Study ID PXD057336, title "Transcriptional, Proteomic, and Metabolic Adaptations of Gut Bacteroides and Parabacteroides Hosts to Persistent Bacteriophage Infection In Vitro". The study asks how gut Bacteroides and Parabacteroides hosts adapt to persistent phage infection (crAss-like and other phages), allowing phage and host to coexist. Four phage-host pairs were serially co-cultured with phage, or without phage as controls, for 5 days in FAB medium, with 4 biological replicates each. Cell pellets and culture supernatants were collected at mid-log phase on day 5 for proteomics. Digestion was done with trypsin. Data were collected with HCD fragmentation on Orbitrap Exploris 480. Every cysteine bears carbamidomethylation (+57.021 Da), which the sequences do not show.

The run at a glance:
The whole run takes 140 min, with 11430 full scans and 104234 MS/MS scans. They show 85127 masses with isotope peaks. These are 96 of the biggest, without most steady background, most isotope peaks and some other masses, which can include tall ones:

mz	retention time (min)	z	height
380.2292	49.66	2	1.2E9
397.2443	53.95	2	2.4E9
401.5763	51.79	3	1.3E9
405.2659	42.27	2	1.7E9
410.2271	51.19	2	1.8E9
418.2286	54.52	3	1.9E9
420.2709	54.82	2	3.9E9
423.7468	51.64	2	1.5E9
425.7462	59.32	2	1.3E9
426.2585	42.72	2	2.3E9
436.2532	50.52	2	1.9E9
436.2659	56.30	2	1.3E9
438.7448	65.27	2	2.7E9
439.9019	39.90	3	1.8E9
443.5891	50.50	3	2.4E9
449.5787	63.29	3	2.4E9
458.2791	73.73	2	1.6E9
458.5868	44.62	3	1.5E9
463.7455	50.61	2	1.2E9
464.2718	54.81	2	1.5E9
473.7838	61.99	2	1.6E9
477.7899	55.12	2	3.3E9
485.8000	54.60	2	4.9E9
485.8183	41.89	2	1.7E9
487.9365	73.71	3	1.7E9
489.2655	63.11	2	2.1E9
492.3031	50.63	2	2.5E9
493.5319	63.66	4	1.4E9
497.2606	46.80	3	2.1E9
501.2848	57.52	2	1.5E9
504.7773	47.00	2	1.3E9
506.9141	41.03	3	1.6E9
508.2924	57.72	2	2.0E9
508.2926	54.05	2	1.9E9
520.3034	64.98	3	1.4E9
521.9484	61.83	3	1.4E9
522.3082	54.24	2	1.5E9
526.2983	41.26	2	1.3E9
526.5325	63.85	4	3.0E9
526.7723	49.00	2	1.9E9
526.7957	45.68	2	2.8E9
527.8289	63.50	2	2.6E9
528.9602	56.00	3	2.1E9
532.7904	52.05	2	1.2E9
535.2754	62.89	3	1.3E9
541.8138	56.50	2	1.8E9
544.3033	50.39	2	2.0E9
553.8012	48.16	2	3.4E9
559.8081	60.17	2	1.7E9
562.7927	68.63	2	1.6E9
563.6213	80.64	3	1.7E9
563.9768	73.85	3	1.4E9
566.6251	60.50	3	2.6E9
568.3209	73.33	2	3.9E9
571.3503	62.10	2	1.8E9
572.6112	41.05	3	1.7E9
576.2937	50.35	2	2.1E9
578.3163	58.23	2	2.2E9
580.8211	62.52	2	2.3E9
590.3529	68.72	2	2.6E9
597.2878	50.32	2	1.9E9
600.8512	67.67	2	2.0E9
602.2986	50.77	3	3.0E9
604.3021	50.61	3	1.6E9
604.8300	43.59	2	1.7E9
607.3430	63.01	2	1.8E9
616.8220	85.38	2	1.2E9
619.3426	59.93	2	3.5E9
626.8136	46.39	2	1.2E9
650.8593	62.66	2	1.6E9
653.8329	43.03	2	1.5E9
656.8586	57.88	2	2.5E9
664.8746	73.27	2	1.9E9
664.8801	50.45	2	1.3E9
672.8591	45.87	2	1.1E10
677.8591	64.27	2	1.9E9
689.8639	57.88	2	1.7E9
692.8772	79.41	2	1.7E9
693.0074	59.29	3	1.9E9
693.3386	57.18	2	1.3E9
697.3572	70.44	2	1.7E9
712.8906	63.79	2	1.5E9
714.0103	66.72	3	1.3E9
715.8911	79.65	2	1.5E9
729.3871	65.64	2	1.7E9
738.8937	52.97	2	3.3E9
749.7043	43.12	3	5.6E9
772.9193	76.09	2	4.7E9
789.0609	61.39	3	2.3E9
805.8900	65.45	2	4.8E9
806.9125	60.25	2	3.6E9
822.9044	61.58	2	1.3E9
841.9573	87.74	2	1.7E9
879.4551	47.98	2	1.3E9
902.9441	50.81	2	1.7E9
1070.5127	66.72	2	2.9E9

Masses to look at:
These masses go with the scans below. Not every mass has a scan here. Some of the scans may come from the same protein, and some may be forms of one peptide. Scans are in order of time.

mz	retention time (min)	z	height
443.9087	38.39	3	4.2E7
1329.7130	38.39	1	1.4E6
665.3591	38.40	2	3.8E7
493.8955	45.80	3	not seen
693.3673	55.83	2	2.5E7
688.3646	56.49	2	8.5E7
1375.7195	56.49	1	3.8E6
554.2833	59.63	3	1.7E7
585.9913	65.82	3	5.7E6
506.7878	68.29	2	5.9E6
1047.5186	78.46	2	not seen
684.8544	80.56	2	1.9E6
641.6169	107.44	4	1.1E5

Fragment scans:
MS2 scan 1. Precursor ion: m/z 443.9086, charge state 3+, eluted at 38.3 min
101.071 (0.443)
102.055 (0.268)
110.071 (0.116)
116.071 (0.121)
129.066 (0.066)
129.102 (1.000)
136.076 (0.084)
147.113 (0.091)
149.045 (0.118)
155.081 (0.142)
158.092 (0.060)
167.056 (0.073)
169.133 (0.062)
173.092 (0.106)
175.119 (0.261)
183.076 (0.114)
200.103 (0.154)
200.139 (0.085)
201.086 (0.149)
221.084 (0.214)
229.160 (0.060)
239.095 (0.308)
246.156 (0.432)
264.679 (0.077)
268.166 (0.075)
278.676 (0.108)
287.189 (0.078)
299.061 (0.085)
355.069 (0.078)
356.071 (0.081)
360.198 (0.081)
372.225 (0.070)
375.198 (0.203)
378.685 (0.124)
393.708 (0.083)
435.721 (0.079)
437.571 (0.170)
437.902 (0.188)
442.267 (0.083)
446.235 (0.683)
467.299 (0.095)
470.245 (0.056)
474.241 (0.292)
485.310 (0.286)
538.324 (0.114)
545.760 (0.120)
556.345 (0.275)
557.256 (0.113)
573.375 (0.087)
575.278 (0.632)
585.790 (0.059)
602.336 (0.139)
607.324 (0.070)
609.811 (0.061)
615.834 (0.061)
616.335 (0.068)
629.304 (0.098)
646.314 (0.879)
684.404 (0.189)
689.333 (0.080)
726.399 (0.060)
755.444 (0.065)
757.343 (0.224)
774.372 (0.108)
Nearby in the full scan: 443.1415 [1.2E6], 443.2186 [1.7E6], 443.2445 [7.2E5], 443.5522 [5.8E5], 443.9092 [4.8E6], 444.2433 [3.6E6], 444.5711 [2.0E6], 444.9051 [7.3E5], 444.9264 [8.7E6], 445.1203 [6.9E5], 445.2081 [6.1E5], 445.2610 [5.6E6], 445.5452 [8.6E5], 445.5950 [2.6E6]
Best match: AKATLAQAEAEAR (very strong, 98%)
From: Flotillin family protein (DW712_13210, A0A414L938, Bacteroides intestinalis)
Marked peaks: 101.071 immonium Q; 102.055 immonium E; 155.081 internal AT-H2O; 158.092 y1-NH3; 173.092 internal AT; 175.119 y1; 183.076 internal AE-H2O; 200.103 internal AQ; 200.139 b2; 201.086 internal AE; 246.156 y2; 278.676 b6^2; 372.225 b4; 375.198 y3; 378.685 y7-H2O^2; 437.902 prec-H2O^3; 446.235 y4; 467.299 b5-H2O; 485.310 b5; 556.345 b6; 575.278 y5; 646.314 y6; 684.404 b7; 755.444 b8; 757.343 y7-NH3; 774.372 y7

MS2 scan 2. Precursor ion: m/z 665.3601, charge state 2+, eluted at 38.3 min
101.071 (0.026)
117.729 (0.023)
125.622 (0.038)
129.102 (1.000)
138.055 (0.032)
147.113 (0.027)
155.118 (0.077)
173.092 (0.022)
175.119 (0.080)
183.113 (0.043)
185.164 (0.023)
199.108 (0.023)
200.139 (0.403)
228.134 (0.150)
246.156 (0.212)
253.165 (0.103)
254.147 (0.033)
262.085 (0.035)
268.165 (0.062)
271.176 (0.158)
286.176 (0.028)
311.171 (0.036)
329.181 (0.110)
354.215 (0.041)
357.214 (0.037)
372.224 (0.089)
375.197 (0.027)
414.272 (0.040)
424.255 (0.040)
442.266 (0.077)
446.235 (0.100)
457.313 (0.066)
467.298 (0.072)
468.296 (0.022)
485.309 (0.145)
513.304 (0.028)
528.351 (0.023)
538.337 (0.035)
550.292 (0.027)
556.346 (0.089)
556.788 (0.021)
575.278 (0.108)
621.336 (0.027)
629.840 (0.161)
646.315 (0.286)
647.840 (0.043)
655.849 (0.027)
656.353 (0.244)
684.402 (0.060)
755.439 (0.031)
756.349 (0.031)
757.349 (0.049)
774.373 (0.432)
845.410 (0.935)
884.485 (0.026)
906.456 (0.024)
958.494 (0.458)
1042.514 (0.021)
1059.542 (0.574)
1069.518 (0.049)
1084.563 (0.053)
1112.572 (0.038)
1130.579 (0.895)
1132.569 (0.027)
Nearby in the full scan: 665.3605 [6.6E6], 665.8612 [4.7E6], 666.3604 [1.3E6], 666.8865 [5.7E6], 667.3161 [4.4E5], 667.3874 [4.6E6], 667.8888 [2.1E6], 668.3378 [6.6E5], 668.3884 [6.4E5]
Same neutral mass as scan 1, in a different charge state and at about the same time. Recurring here: that scan's b8, y1, y2, y3, y4, y5, y6 and y7.
Best match: AKATLAQAEAEAR (very strong, 99%)
From: Flotillin family protein (DW712_13210, A0A414L938, Bacteroides intestinalis)
Marked peaks: 101.071 immonium Q; 173.092 internal AT; 175.119 y1; 183.113 b2-NH3; 200.139 b2; 246.156 y2; 253.165 b3-H2O; 254.147 b3-NH3; 268.165 internal ATL-H2O; 271.176 b3; 286.176 internal ATL; 354.215 b4-H2O; 357.214 internal ATLA; 372.224 b4; 375.197 y3; 414.272 internal KATL; 446.235 y4; 457.313 a5; 467.298 b5-H2O; 485.309 b5; 528.351 a6; 538.337 b6-H2O; 556.346 b6; 556.788 y11-H2O^2; 575.278 y5; 629.840 y12^2; 646.315 y6; 656.353 prec-H2O^2; 684.402 b7; 755.439 b8; 757.349 y7-NH3; 774.373 y7; 845.410 y8; 884.485 b9; 958.494 y9; 1042.514 y10-NH3; 1059.542 y10; 1084.563 b11; 1112.572 y11-H2O; 1130.579 y11

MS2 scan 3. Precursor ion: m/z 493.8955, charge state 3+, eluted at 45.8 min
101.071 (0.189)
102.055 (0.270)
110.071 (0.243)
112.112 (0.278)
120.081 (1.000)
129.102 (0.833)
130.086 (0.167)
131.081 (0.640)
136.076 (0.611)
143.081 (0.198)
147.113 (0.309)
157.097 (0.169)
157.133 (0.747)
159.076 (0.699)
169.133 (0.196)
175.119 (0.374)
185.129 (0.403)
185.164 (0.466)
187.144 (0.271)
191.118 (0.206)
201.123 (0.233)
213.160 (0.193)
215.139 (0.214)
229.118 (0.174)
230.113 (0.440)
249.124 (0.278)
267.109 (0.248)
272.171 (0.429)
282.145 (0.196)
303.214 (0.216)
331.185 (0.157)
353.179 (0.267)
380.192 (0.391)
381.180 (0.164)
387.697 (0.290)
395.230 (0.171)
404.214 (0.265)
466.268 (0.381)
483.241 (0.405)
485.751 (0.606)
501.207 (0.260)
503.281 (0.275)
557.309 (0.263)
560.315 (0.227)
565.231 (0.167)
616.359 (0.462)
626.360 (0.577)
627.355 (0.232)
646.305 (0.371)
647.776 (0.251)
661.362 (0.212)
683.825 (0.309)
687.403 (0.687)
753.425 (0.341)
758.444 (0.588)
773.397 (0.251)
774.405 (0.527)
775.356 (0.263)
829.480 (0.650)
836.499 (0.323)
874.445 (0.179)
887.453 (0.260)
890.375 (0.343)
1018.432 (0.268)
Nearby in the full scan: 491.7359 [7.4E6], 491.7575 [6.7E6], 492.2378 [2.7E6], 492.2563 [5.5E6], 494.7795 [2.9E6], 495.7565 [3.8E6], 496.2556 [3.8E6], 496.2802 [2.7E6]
Best match: LAFEQDEYGNHR as its M+1 isotope (very strong, 99%)
From: DUF1349 domain-containing protein (BILFYP9_01762, A0A6N2TZ37, Bacteroides intestinalis)
Marked peaks: 101.071 immonium Q; 102.055 immonium E; 110.071 immonium H; 120.081 immonium F; 136.076 immonium Y; 157.133 a2; 175.119 y1; 185.129 b2; 483.241 y4; 501.207 y8-NH3^2; 565.231 y9-H2O^2; 646.305 y5; 647.776 y10^2; 890.375 y7; 1018.432 y8

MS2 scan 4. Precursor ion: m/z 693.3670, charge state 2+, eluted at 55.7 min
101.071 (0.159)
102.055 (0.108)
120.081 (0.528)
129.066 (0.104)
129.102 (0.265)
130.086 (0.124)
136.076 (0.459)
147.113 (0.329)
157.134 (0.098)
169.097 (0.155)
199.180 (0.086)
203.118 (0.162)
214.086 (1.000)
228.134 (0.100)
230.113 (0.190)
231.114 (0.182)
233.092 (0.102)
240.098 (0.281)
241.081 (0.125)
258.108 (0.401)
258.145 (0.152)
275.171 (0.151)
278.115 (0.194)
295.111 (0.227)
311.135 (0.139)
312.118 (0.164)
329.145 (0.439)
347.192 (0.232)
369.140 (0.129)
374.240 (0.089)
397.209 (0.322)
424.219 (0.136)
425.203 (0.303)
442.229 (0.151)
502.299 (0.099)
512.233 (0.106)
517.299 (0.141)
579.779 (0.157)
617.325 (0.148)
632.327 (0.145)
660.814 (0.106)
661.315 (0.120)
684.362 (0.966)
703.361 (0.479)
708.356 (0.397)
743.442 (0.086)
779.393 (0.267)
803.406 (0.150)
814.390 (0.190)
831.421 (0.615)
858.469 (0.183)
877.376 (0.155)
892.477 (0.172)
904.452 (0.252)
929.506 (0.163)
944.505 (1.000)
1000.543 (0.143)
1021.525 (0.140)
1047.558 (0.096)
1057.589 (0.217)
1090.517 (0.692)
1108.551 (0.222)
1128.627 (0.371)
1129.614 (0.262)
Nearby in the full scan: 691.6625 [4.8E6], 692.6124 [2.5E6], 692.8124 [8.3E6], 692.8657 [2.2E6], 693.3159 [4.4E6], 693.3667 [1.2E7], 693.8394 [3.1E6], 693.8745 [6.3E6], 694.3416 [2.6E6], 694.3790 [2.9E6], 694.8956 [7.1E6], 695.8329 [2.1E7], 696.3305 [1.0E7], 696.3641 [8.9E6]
Best match: QEAILQADAVAEK (very strong, 99%)
From: Flotillin family protein (DW712_13210, A0A414L938, Bacteroides intestinalis)
Marked peaks: 101.071 a1; 102.055 immonium E; 129.102 y1-H2O; 130.086 y1-NH3; 147.113 y1; 230.113 a2; 240.098 b2-H2O; 241.081 b2-NH3; 258.108 b2; 258.145 y2-H2O; 311.135 b3-H2O; 312.118 b3-NH3; 329.145 b3; 347.192 y3; 424.219 b4-H2O; 425.203 b4-NH3; 442.229 b4; 517.299 y5; 632.327 y6; 684.362 prec-H2O^2; 703.361 y7; 814.390 y8-NH3; 831.421 y8; 944.505 y9; 1021.525 b10-H2O; 1057.589 y10; 1128.627 y11
Apparently also in the isolation window: FM(ox)GETWDQVQK [z=2] - 275.171 y2; 295.111 b2; 374.240 y3; 502.299 y4; 617.325 y5; 803.406 y6; 904.452 y7; 1090.517 y9

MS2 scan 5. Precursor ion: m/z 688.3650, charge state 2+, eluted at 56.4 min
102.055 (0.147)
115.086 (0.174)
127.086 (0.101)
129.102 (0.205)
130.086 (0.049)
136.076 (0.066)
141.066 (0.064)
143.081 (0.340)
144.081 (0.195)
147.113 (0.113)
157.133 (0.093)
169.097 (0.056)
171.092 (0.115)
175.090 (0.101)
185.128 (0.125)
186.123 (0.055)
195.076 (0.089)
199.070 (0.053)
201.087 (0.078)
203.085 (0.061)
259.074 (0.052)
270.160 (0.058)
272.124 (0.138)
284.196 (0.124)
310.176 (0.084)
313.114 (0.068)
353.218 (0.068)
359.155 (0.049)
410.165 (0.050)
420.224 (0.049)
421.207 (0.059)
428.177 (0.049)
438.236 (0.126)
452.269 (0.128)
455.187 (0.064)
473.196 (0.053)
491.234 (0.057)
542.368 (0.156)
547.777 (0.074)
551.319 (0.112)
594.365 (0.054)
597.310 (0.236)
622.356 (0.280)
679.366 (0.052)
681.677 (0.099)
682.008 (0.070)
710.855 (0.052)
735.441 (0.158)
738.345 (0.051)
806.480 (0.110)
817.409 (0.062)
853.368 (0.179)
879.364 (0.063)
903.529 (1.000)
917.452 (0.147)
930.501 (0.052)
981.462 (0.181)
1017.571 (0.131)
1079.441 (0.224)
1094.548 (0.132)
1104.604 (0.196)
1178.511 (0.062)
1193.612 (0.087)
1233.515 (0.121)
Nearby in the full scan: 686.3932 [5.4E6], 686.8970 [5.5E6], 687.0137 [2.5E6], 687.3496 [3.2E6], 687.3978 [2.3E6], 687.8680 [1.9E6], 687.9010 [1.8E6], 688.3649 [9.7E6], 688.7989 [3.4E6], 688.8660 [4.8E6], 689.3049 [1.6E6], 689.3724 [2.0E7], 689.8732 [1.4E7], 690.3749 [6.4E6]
Best match: AAESNPAIAIQYK (very strong, 99%)
From: Flotillin family protein (DW712_13210, A0A414L938, Bacteroides intestinalis)
Marked peaks: 102.055 immonium E; 115.086 a2; 129.102 y1-H2O; 130.086 y1-NH3; 136.076 immonium Y; 143.081 b2; 147.113 y1; 157.133 internal AI-CO; 169.097 internal PA; 185.128 internal AI; 201.087 internal AE; 272.124 b3; 310.176 y2; 353.218 internal PAIA; 359.155 b4; 420.224 y3-H2O; 421.207 y3-NH3; 428.177 internal ESNP; 438.236 y3; 452.269 y8^2; 455.187 b5-H2O; 473.196 b5; 551.319 y4; 594.365 internal PAIAIQ; 622.356 y5; 735.441 y6; 806.480 y7; 903.529 y8; 1017.571 y9; 1104.604 y10

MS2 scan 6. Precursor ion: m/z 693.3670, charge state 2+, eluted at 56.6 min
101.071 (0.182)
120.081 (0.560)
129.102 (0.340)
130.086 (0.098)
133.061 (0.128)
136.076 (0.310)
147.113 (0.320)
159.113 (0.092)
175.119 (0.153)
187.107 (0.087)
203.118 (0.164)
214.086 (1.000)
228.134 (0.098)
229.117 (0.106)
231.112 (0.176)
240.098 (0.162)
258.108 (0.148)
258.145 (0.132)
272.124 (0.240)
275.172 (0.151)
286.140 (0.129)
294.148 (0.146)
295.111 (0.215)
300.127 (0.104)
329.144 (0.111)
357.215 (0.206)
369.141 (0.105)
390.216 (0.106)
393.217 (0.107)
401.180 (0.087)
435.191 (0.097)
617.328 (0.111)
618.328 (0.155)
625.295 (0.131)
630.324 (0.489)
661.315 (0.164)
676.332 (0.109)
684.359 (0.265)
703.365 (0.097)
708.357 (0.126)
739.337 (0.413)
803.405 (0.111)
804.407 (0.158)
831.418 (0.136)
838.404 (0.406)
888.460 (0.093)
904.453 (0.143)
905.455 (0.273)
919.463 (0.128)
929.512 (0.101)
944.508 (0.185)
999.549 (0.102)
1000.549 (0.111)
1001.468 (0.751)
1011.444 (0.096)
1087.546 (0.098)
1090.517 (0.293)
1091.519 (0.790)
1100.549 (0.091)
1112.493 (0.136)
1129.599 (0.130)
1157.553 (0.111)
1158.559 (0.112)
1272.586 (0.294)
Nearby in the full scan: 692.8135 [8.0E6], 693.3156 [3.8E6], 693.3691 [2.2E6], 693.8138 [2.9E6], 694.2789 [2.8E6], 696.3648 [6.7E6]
The same precursor as scan 4. Recurring here: that scan's b2, b3, y1, y7, y8 and y9.
Best match: QEAILQADAVAEK (strong, 90%)
From: Flotillin family protein (DW712_13210, A0A414L938, Bacteroides intestinalis)
Marked peaks: 101.071 a1; 129.102 y1-H2O; 130.086 y1-NH3; 147.113 y1; 240.098 b2-H2O; 258.108 b2; 258.145 y2-H2O; 329.144 b3; 684.359 prec-H2O^2; 703.365 y7; 831.418 y8; 944.508 y9
Apparently also in the isolation window: IDGVYVNSEYAR [z=2] - 175.119 y1; 229.117 b2; 286.140 b3; 625.295 y5; 739.337 y6; 838.404 y7; 1001.468 y8; 1157.553 y10; 1272.586 y11

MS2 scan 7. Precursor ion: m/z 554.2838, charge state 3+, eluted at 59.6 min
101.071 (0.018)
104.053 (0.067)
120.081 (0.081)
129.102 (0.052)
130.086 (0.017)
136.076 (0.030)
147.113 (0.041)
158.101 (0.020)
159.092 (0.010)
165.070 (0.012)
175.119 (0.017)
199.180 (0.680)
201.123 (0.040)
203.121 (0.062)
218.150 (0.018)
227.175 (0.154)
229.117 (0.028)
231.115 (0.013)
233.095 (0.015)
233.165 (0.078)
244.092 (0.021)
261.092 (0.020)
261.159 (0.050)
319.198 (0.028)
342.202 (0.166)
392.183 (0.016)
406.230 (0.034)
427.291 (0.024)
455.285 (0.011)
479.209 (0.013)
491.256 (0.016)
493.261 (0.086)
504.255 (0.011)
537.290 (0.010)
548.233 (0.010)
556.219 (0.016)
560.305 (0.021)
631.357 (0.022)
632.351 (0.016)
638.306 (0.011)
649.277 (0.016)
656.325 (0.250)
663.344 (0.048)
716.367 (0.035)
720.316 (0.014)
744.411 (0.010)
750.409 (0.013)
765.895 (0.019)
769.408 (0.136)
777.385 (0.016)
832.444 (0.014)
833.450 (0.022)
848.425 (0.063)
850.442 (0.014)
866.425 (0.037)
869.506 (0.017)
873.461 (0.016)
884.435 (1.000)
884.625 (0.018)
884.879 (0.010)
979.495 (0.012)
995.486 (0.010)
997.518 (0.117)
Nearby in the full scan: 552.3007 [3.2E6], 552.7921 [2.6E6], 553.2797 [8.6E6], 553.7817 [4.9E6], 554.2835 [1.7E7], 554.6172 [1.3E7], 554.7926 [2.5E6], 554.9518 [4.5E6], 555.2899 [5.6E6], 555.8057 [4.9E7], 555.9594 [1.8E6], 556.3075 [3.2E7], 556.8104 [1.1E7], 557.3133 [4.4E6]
Best match: MVDQWKEIAGEQVK (strong, 90%)
From: Flotillin family protein (DW712_13210, A0A414L938, Bacteroides intestinalis)
Marked peaks: 101.071 immonium Q; 104.053 immonium M; 129.102 y1-H2O; 130.086 y1-NH3; 147.113 y1; 159.092 immonium W; 203.121 a2; 231.115 b2; 560.305 y5; 744.411 y7; 873.461 y8

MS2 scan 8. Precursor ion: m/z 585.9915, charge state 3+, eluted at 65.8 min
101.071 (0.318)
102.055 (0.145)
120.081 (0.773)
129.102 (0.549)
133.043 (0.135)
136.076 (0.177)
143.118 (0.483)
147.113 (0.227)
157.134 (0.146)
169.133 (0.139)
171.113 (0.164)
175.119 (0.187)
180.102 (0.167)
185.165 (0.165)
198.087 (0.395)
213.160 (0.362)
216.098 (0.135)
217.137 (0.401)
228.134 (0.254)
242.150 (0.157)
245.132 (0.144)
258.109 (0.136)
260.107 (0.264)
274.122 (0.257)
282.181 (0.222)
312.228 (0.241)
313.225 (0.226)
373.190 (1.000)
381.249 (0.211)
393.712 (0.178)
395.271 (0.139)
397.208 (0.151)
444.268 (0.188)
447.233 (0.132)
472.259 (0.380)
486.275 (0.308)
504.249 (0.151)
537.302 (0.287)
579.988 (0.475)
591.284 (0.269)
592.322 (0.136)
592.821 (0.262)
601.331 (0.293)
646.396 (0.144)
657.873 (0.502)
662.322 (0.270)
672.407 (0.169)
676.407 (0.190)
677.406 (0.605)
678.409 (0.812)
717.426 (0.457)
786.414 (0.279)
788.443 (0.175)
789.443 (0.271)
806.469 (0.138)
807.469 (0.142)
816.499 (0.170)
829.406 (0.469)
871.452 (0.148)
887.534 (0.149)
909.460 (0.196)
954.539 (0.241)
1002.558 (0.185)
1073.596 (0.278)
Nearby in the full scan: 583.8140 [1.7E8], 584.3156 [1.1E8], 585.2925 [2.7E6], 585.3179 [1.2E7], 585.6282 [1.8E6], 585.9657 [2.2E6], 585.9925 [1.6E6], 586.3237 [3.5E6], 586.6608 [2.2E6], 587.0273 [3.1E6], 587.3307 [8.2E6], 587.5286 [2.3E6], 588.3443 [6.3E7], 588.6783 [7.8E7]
Compared with scan 4, the neutral mass is about 370.23 Da heavier. Shared peaks include scan 4's b2. Shifted by that mass: that scan's y3 to 717.426 (y6 here), y5 to 887.534 (y8 here), y6 to 1002.558 (y9 here), y7 to 1073.596 (y10 here).
Best match: QEAILQADAVAEKITR (very strong, 99%)
From: Flotillin family protein (DW712_13210, A0A414L938, Bacteroides intestinalis)
Marked peaks: 101.071 a1; 102.055 immonium E; 175.119 y1; 242.150 internal AVA; 258.109 b2; 444.268 y8^2; 537.302 y10^2; 579.988 prec-H2O^3; 592.322 y11-H2O^2; 592.821 y11-NH3^2; 601.331 y11^2; 657.873 y12^2; 717.426 y6; 816.499 y7; 887.534 y8; 1002.558 y9; 1073.596 y10

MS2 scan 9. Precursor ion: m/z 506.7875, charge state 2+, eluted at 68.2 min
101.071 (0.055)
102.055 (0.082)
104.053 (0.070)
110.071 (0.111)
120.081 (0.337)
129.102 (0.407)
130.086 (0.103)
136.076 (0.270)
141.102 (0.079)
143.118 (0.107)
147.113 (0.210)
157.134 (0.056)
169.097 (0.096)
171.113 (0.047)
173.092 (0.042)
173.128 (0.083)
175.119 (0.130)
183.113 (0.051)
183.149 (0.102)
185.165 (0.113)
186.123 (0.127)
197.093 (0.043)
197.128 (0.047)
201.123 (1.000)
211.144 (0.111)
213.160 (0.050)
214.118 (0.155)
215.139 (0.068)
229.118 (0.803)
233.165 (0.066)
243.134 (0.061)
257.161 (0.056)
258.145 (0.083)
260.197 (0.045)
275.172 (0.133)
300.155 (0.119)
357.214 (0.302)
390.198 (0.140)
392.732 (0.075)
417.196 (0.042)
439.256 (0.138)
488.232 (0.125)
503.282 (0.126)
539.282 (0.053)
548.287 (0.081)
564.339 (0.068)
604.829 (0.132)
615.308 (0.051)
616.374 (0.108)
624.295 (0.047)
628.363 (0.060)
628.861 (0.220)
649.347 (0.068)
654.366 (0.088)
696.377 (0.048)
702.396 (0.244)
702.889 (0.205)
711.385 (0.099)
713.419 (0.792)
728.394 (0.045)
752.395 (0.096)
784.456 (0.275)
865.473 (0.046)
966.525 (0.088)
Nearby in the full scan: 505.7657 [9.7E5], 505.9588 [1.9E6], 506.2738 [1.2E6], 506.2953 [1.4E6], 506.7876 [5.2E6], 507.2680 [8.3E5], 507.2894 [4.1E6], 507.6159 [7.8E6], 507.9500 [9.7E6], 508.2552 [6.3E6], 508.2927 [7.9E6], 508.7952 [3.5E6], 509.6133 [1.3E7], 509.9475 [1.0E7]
Best match: IDAPQEVIK (strong, 95%)
From: NodB homology domain-containing protein (BDI_2217, A6LE34, Parabacteroides distasonis)
Marked peaks: 101.071 immonium Q; 102.055 immonium E; 129.102 y1-H2O; 130.086 y1-NH3; 141.102 internal AP-CO; 147.113 y1; 169.097 internal AP; 185.165 internal VI-CO; 201.123 a2; 213.160 internal VI; 229.118 b2; 260.197 y2; 300.155 b3; 357.214 y6^2; 392.732 y7^2; 713.419 y6; 784.456 y7
Apparently also in the isolation window: VNVLETLKEYNAK [z=3] - 214.118 b2; 624.295 y5; 752.395 y6; 865.473 y7; 966.525 y8

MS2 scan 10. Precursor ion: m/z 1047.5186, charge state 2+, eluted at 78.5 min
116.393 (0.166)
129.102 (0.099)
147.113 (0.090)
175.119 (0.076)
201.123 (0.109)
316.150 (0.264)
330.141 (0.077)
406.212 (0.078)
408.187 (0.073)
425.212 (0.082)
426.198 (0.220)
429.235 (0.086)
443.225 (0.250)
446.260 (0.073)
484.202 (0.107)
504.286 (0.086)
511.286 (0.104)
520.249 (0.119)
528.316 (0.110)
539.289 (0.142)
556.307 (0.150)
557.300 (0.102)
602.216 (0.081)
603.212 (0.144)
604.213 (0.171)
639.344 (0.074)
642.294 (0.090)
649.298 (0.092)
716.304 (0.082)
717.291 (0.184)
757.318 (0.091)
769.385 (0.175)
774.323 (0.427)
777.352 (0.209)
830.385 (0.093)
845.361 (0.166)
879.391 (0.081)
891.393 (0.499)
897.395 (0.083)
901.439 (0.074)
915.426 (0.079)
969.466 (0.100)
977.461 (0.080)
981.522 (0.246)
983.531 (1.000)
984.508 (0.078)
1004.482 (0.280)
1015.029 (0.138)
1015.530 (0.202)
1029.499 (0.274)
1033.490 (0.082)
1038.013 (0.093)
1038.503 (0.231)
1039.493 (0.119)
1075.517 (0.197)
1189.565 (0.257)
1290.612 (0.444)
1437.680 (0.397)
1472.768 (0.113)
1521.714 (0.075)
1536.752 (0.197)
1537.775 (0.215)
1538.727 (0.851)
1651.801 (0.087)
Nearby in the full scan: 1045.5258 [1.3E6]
Best match: ISAGNITFTNAINGAENCVK (very strong, 99%)
From: DUF1349 domain-containing protein (BILFYP9_01762, A0A6N2TZ37, Bacteroides intestinalis)
Marked peaks: 129.102 y1-H2O; 147.113 y1; 201.123 b2; 330.141 internal SAGN; 406.212 y3; 425.212 b5-H2O; 426.198 b5-NH3; 443.225 b5; 520.249 y4; 528.316 a6; 539.289 b6-NH3; 556.307 b6; 639.344 b7-H2O; 649.298 y5; 777.352 y7; 891.393 y8; 1004.482 y9; 1038.503 prec-H2O^2; 1075.517 y10; 1189.565 y11; 1290.612 y12; 1437.680 y13; 1521.714 y14-NH3; 1538.727 y14; 1651.801 y15

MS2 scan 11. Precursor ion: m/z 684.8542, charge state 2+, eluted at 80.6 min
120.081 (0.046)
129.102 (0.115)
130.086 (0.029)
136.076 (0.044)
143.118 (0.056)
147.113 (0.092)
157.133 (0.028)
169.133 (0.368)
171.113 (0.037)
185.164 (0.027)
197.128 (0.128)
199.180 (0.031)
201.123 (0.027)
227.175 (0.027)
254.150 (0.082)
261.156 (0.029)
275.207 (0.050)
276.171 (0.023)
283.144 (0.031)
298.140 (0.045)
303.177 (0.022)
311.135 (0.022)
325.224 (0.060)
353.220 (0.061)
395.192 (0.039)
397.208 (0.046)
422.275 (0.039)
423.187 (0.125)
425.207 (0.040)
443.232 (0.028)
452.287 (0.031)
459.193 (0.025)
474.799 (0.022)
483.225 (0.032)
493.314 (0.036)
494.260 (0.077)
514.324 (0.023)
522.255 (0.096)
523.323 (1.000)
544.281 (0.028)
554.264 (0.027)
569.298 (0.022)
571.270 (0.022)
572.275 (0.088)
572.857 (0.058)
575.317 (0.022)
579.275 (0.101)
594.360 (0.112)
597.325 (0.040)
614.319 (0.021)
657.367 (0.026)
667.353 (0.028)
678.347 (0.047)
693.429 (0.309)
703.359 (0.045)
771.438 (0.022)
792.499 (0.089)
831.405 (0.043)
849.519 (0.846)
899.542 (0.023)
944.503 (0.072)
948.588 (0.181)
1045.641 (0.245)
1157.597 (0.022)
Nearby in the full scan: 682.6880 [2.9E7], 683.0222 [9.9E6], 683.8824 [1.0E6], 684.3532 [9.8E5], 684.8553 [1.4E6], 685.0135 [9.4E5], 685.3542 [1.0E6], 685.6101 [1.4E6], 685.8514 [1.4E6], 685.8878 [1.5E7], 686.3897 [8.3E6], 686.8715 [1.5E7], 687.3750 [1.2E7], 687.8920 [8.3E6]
Compared with scan 4, the neutral mass is about 17.03 Da lighter. Shared peaks include that scan's y1, y7 and y9. Moved by the same mass: scan 4's b4 to 425.207.
Best match: (pyro)-QEAILQADAVAEK (strong, 90%)
From: Flotillin family protein (DW712_13210, A0A414L938, Bacteroides intestinalis)
Marked peaks: 129.102 y1-H2O; 130.086 y1-NH3; 147.113 y1; 397.208 a4; 425.207 b4; 614.319 y6-H2O; 703.359 y7; 944.503 y9

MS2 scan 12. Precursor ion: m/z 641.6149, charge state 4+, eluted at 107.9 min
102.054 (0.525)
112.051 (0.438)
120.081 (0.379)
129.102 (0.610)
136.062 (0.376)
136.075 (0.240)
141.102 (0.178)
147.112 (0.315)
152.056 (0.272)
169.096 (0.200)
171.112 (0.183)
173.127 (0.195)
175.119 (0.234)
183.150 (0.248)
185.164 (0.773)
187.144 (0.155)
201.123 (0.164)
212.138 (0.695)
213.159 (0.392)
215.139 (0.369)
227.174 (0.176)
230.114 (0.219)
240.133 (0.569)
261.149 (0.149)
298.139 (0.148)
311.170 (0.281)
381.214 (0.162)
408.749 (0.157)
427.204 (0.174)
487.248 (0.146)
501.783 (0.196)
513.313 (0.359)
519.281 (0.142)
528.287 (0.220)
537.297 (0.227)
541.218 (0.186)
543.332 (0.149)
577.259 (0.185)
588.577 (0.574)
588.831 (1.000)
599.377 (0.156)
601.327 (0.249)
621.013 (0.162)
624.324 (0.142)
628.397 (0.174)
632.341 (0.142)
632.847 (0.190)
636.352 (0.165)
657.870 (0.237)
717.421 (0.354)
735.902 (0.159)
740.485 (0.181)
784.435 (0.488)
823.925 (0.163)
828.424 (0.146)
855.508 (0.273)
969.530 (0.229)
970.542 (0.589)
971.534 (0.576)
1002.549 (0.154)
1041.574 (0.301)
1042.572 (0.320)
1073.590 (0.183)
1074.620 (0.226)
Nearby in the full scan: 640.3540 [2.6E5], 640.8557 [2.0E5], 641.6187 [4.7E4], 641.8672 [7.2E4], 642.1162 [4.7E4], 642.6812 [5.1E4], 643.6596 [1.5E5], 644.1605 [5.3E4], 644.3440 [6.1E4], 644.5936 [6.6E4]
Against scan 8, the neutral mass is about 807.48 Da heavier. Recurring here: that scan's y1, y6, y9, y10, y10^2, y11^2 and y12^2.
Best match: IVPAEVAKQEAILQADAVAEKITR (strong, 90%)
From: Flotillin family protein (DW712_13210, A0A414L938, Bacteroides intestinalis)
Marked peaks: 102.054 immonium E; 175.119 y1; 185.164 a2; 213.159 b2; 298.139 internal PAE; 408.749 y7^2; 501.783 y9^2; 537.297 y10^2; 588.577 y22^4; 588.831 y22^4+i; 601.327 y11^2; 657.870 y12^2; 717.421 y6; 784.435 y22^3; 969.530 y18-NH3^2; 1002.549 y9; 1073.590 y10

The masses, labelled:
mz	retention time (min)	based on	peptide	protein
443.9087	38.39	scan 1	AKATLAQAEAEAR	Flotillin family protein (A0A414L938)
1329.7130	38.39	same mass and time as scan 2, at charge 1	AKATLAQAEAEAR	Flotillin family protein (A0A414L938)
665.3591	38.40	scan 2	AKATLAQAEAEAR	Flotillin family protein (A0A414L938)
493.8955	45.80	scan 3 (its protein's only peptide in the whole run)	LAFEQDEYGNHR as its M+1 isotope	DUF1349 domain-containing protein (A0A6N2TZ37) (rests on one peptide)
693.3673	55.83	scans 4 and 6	QEAILQADAVAEK	Flotillin family protein (A0A414L938)
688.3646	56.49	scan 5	AAESNPAIAIQYK	Flotillin family protein (A0A414L938)
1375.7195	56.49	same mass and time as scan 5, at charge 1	AAESNPAIAIQYK	Flotillin family protein (A0A414L938)
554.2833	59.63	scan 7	MVDQWKEIAGEQVK	Flotillin family protein (A0A414L938)
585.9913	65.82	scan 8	QEAILQADAVAEKITR	Flotillin family protein (A0A414L938)
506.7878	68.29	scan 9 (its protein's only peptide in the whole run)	IDAPQEVIK	NodB homology domain-containing protein (A6LE34) (rests on one peptide)
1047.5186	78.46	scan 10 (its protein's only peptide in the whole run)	ISAGNITFTNAINGAENCVK	DUF1349 domain-containing protein (A0A6N2TZ37) (rests on one peptide)
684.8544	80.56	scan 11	(pyro)-QEAILQADAVAEK	Flotillin family protein (A0A414L938)
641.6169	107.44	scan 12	IVPAEVAKQEAILQADAVAEKITR	Flotillin family protein (A0A414L938)

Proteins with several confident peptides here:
- Scans 1, 2, 4, 5, 6, 7, 8, 11 and 12: 6 peptides of Flotillin family protein (DW712_13210, A0A414L938, Bacteroides intestinalis). These scans cover residues 381-404, 410-422 and 452-478 of its 552 residues.
- Scans 3 and 10: 2 peptides of DUF1349 domain-containing protein (BILFYP9_01762, A0A6N2TZ37, Bacteroides intestinalis). These scans cover residues 48-67 and 143-154 of its 248 residues.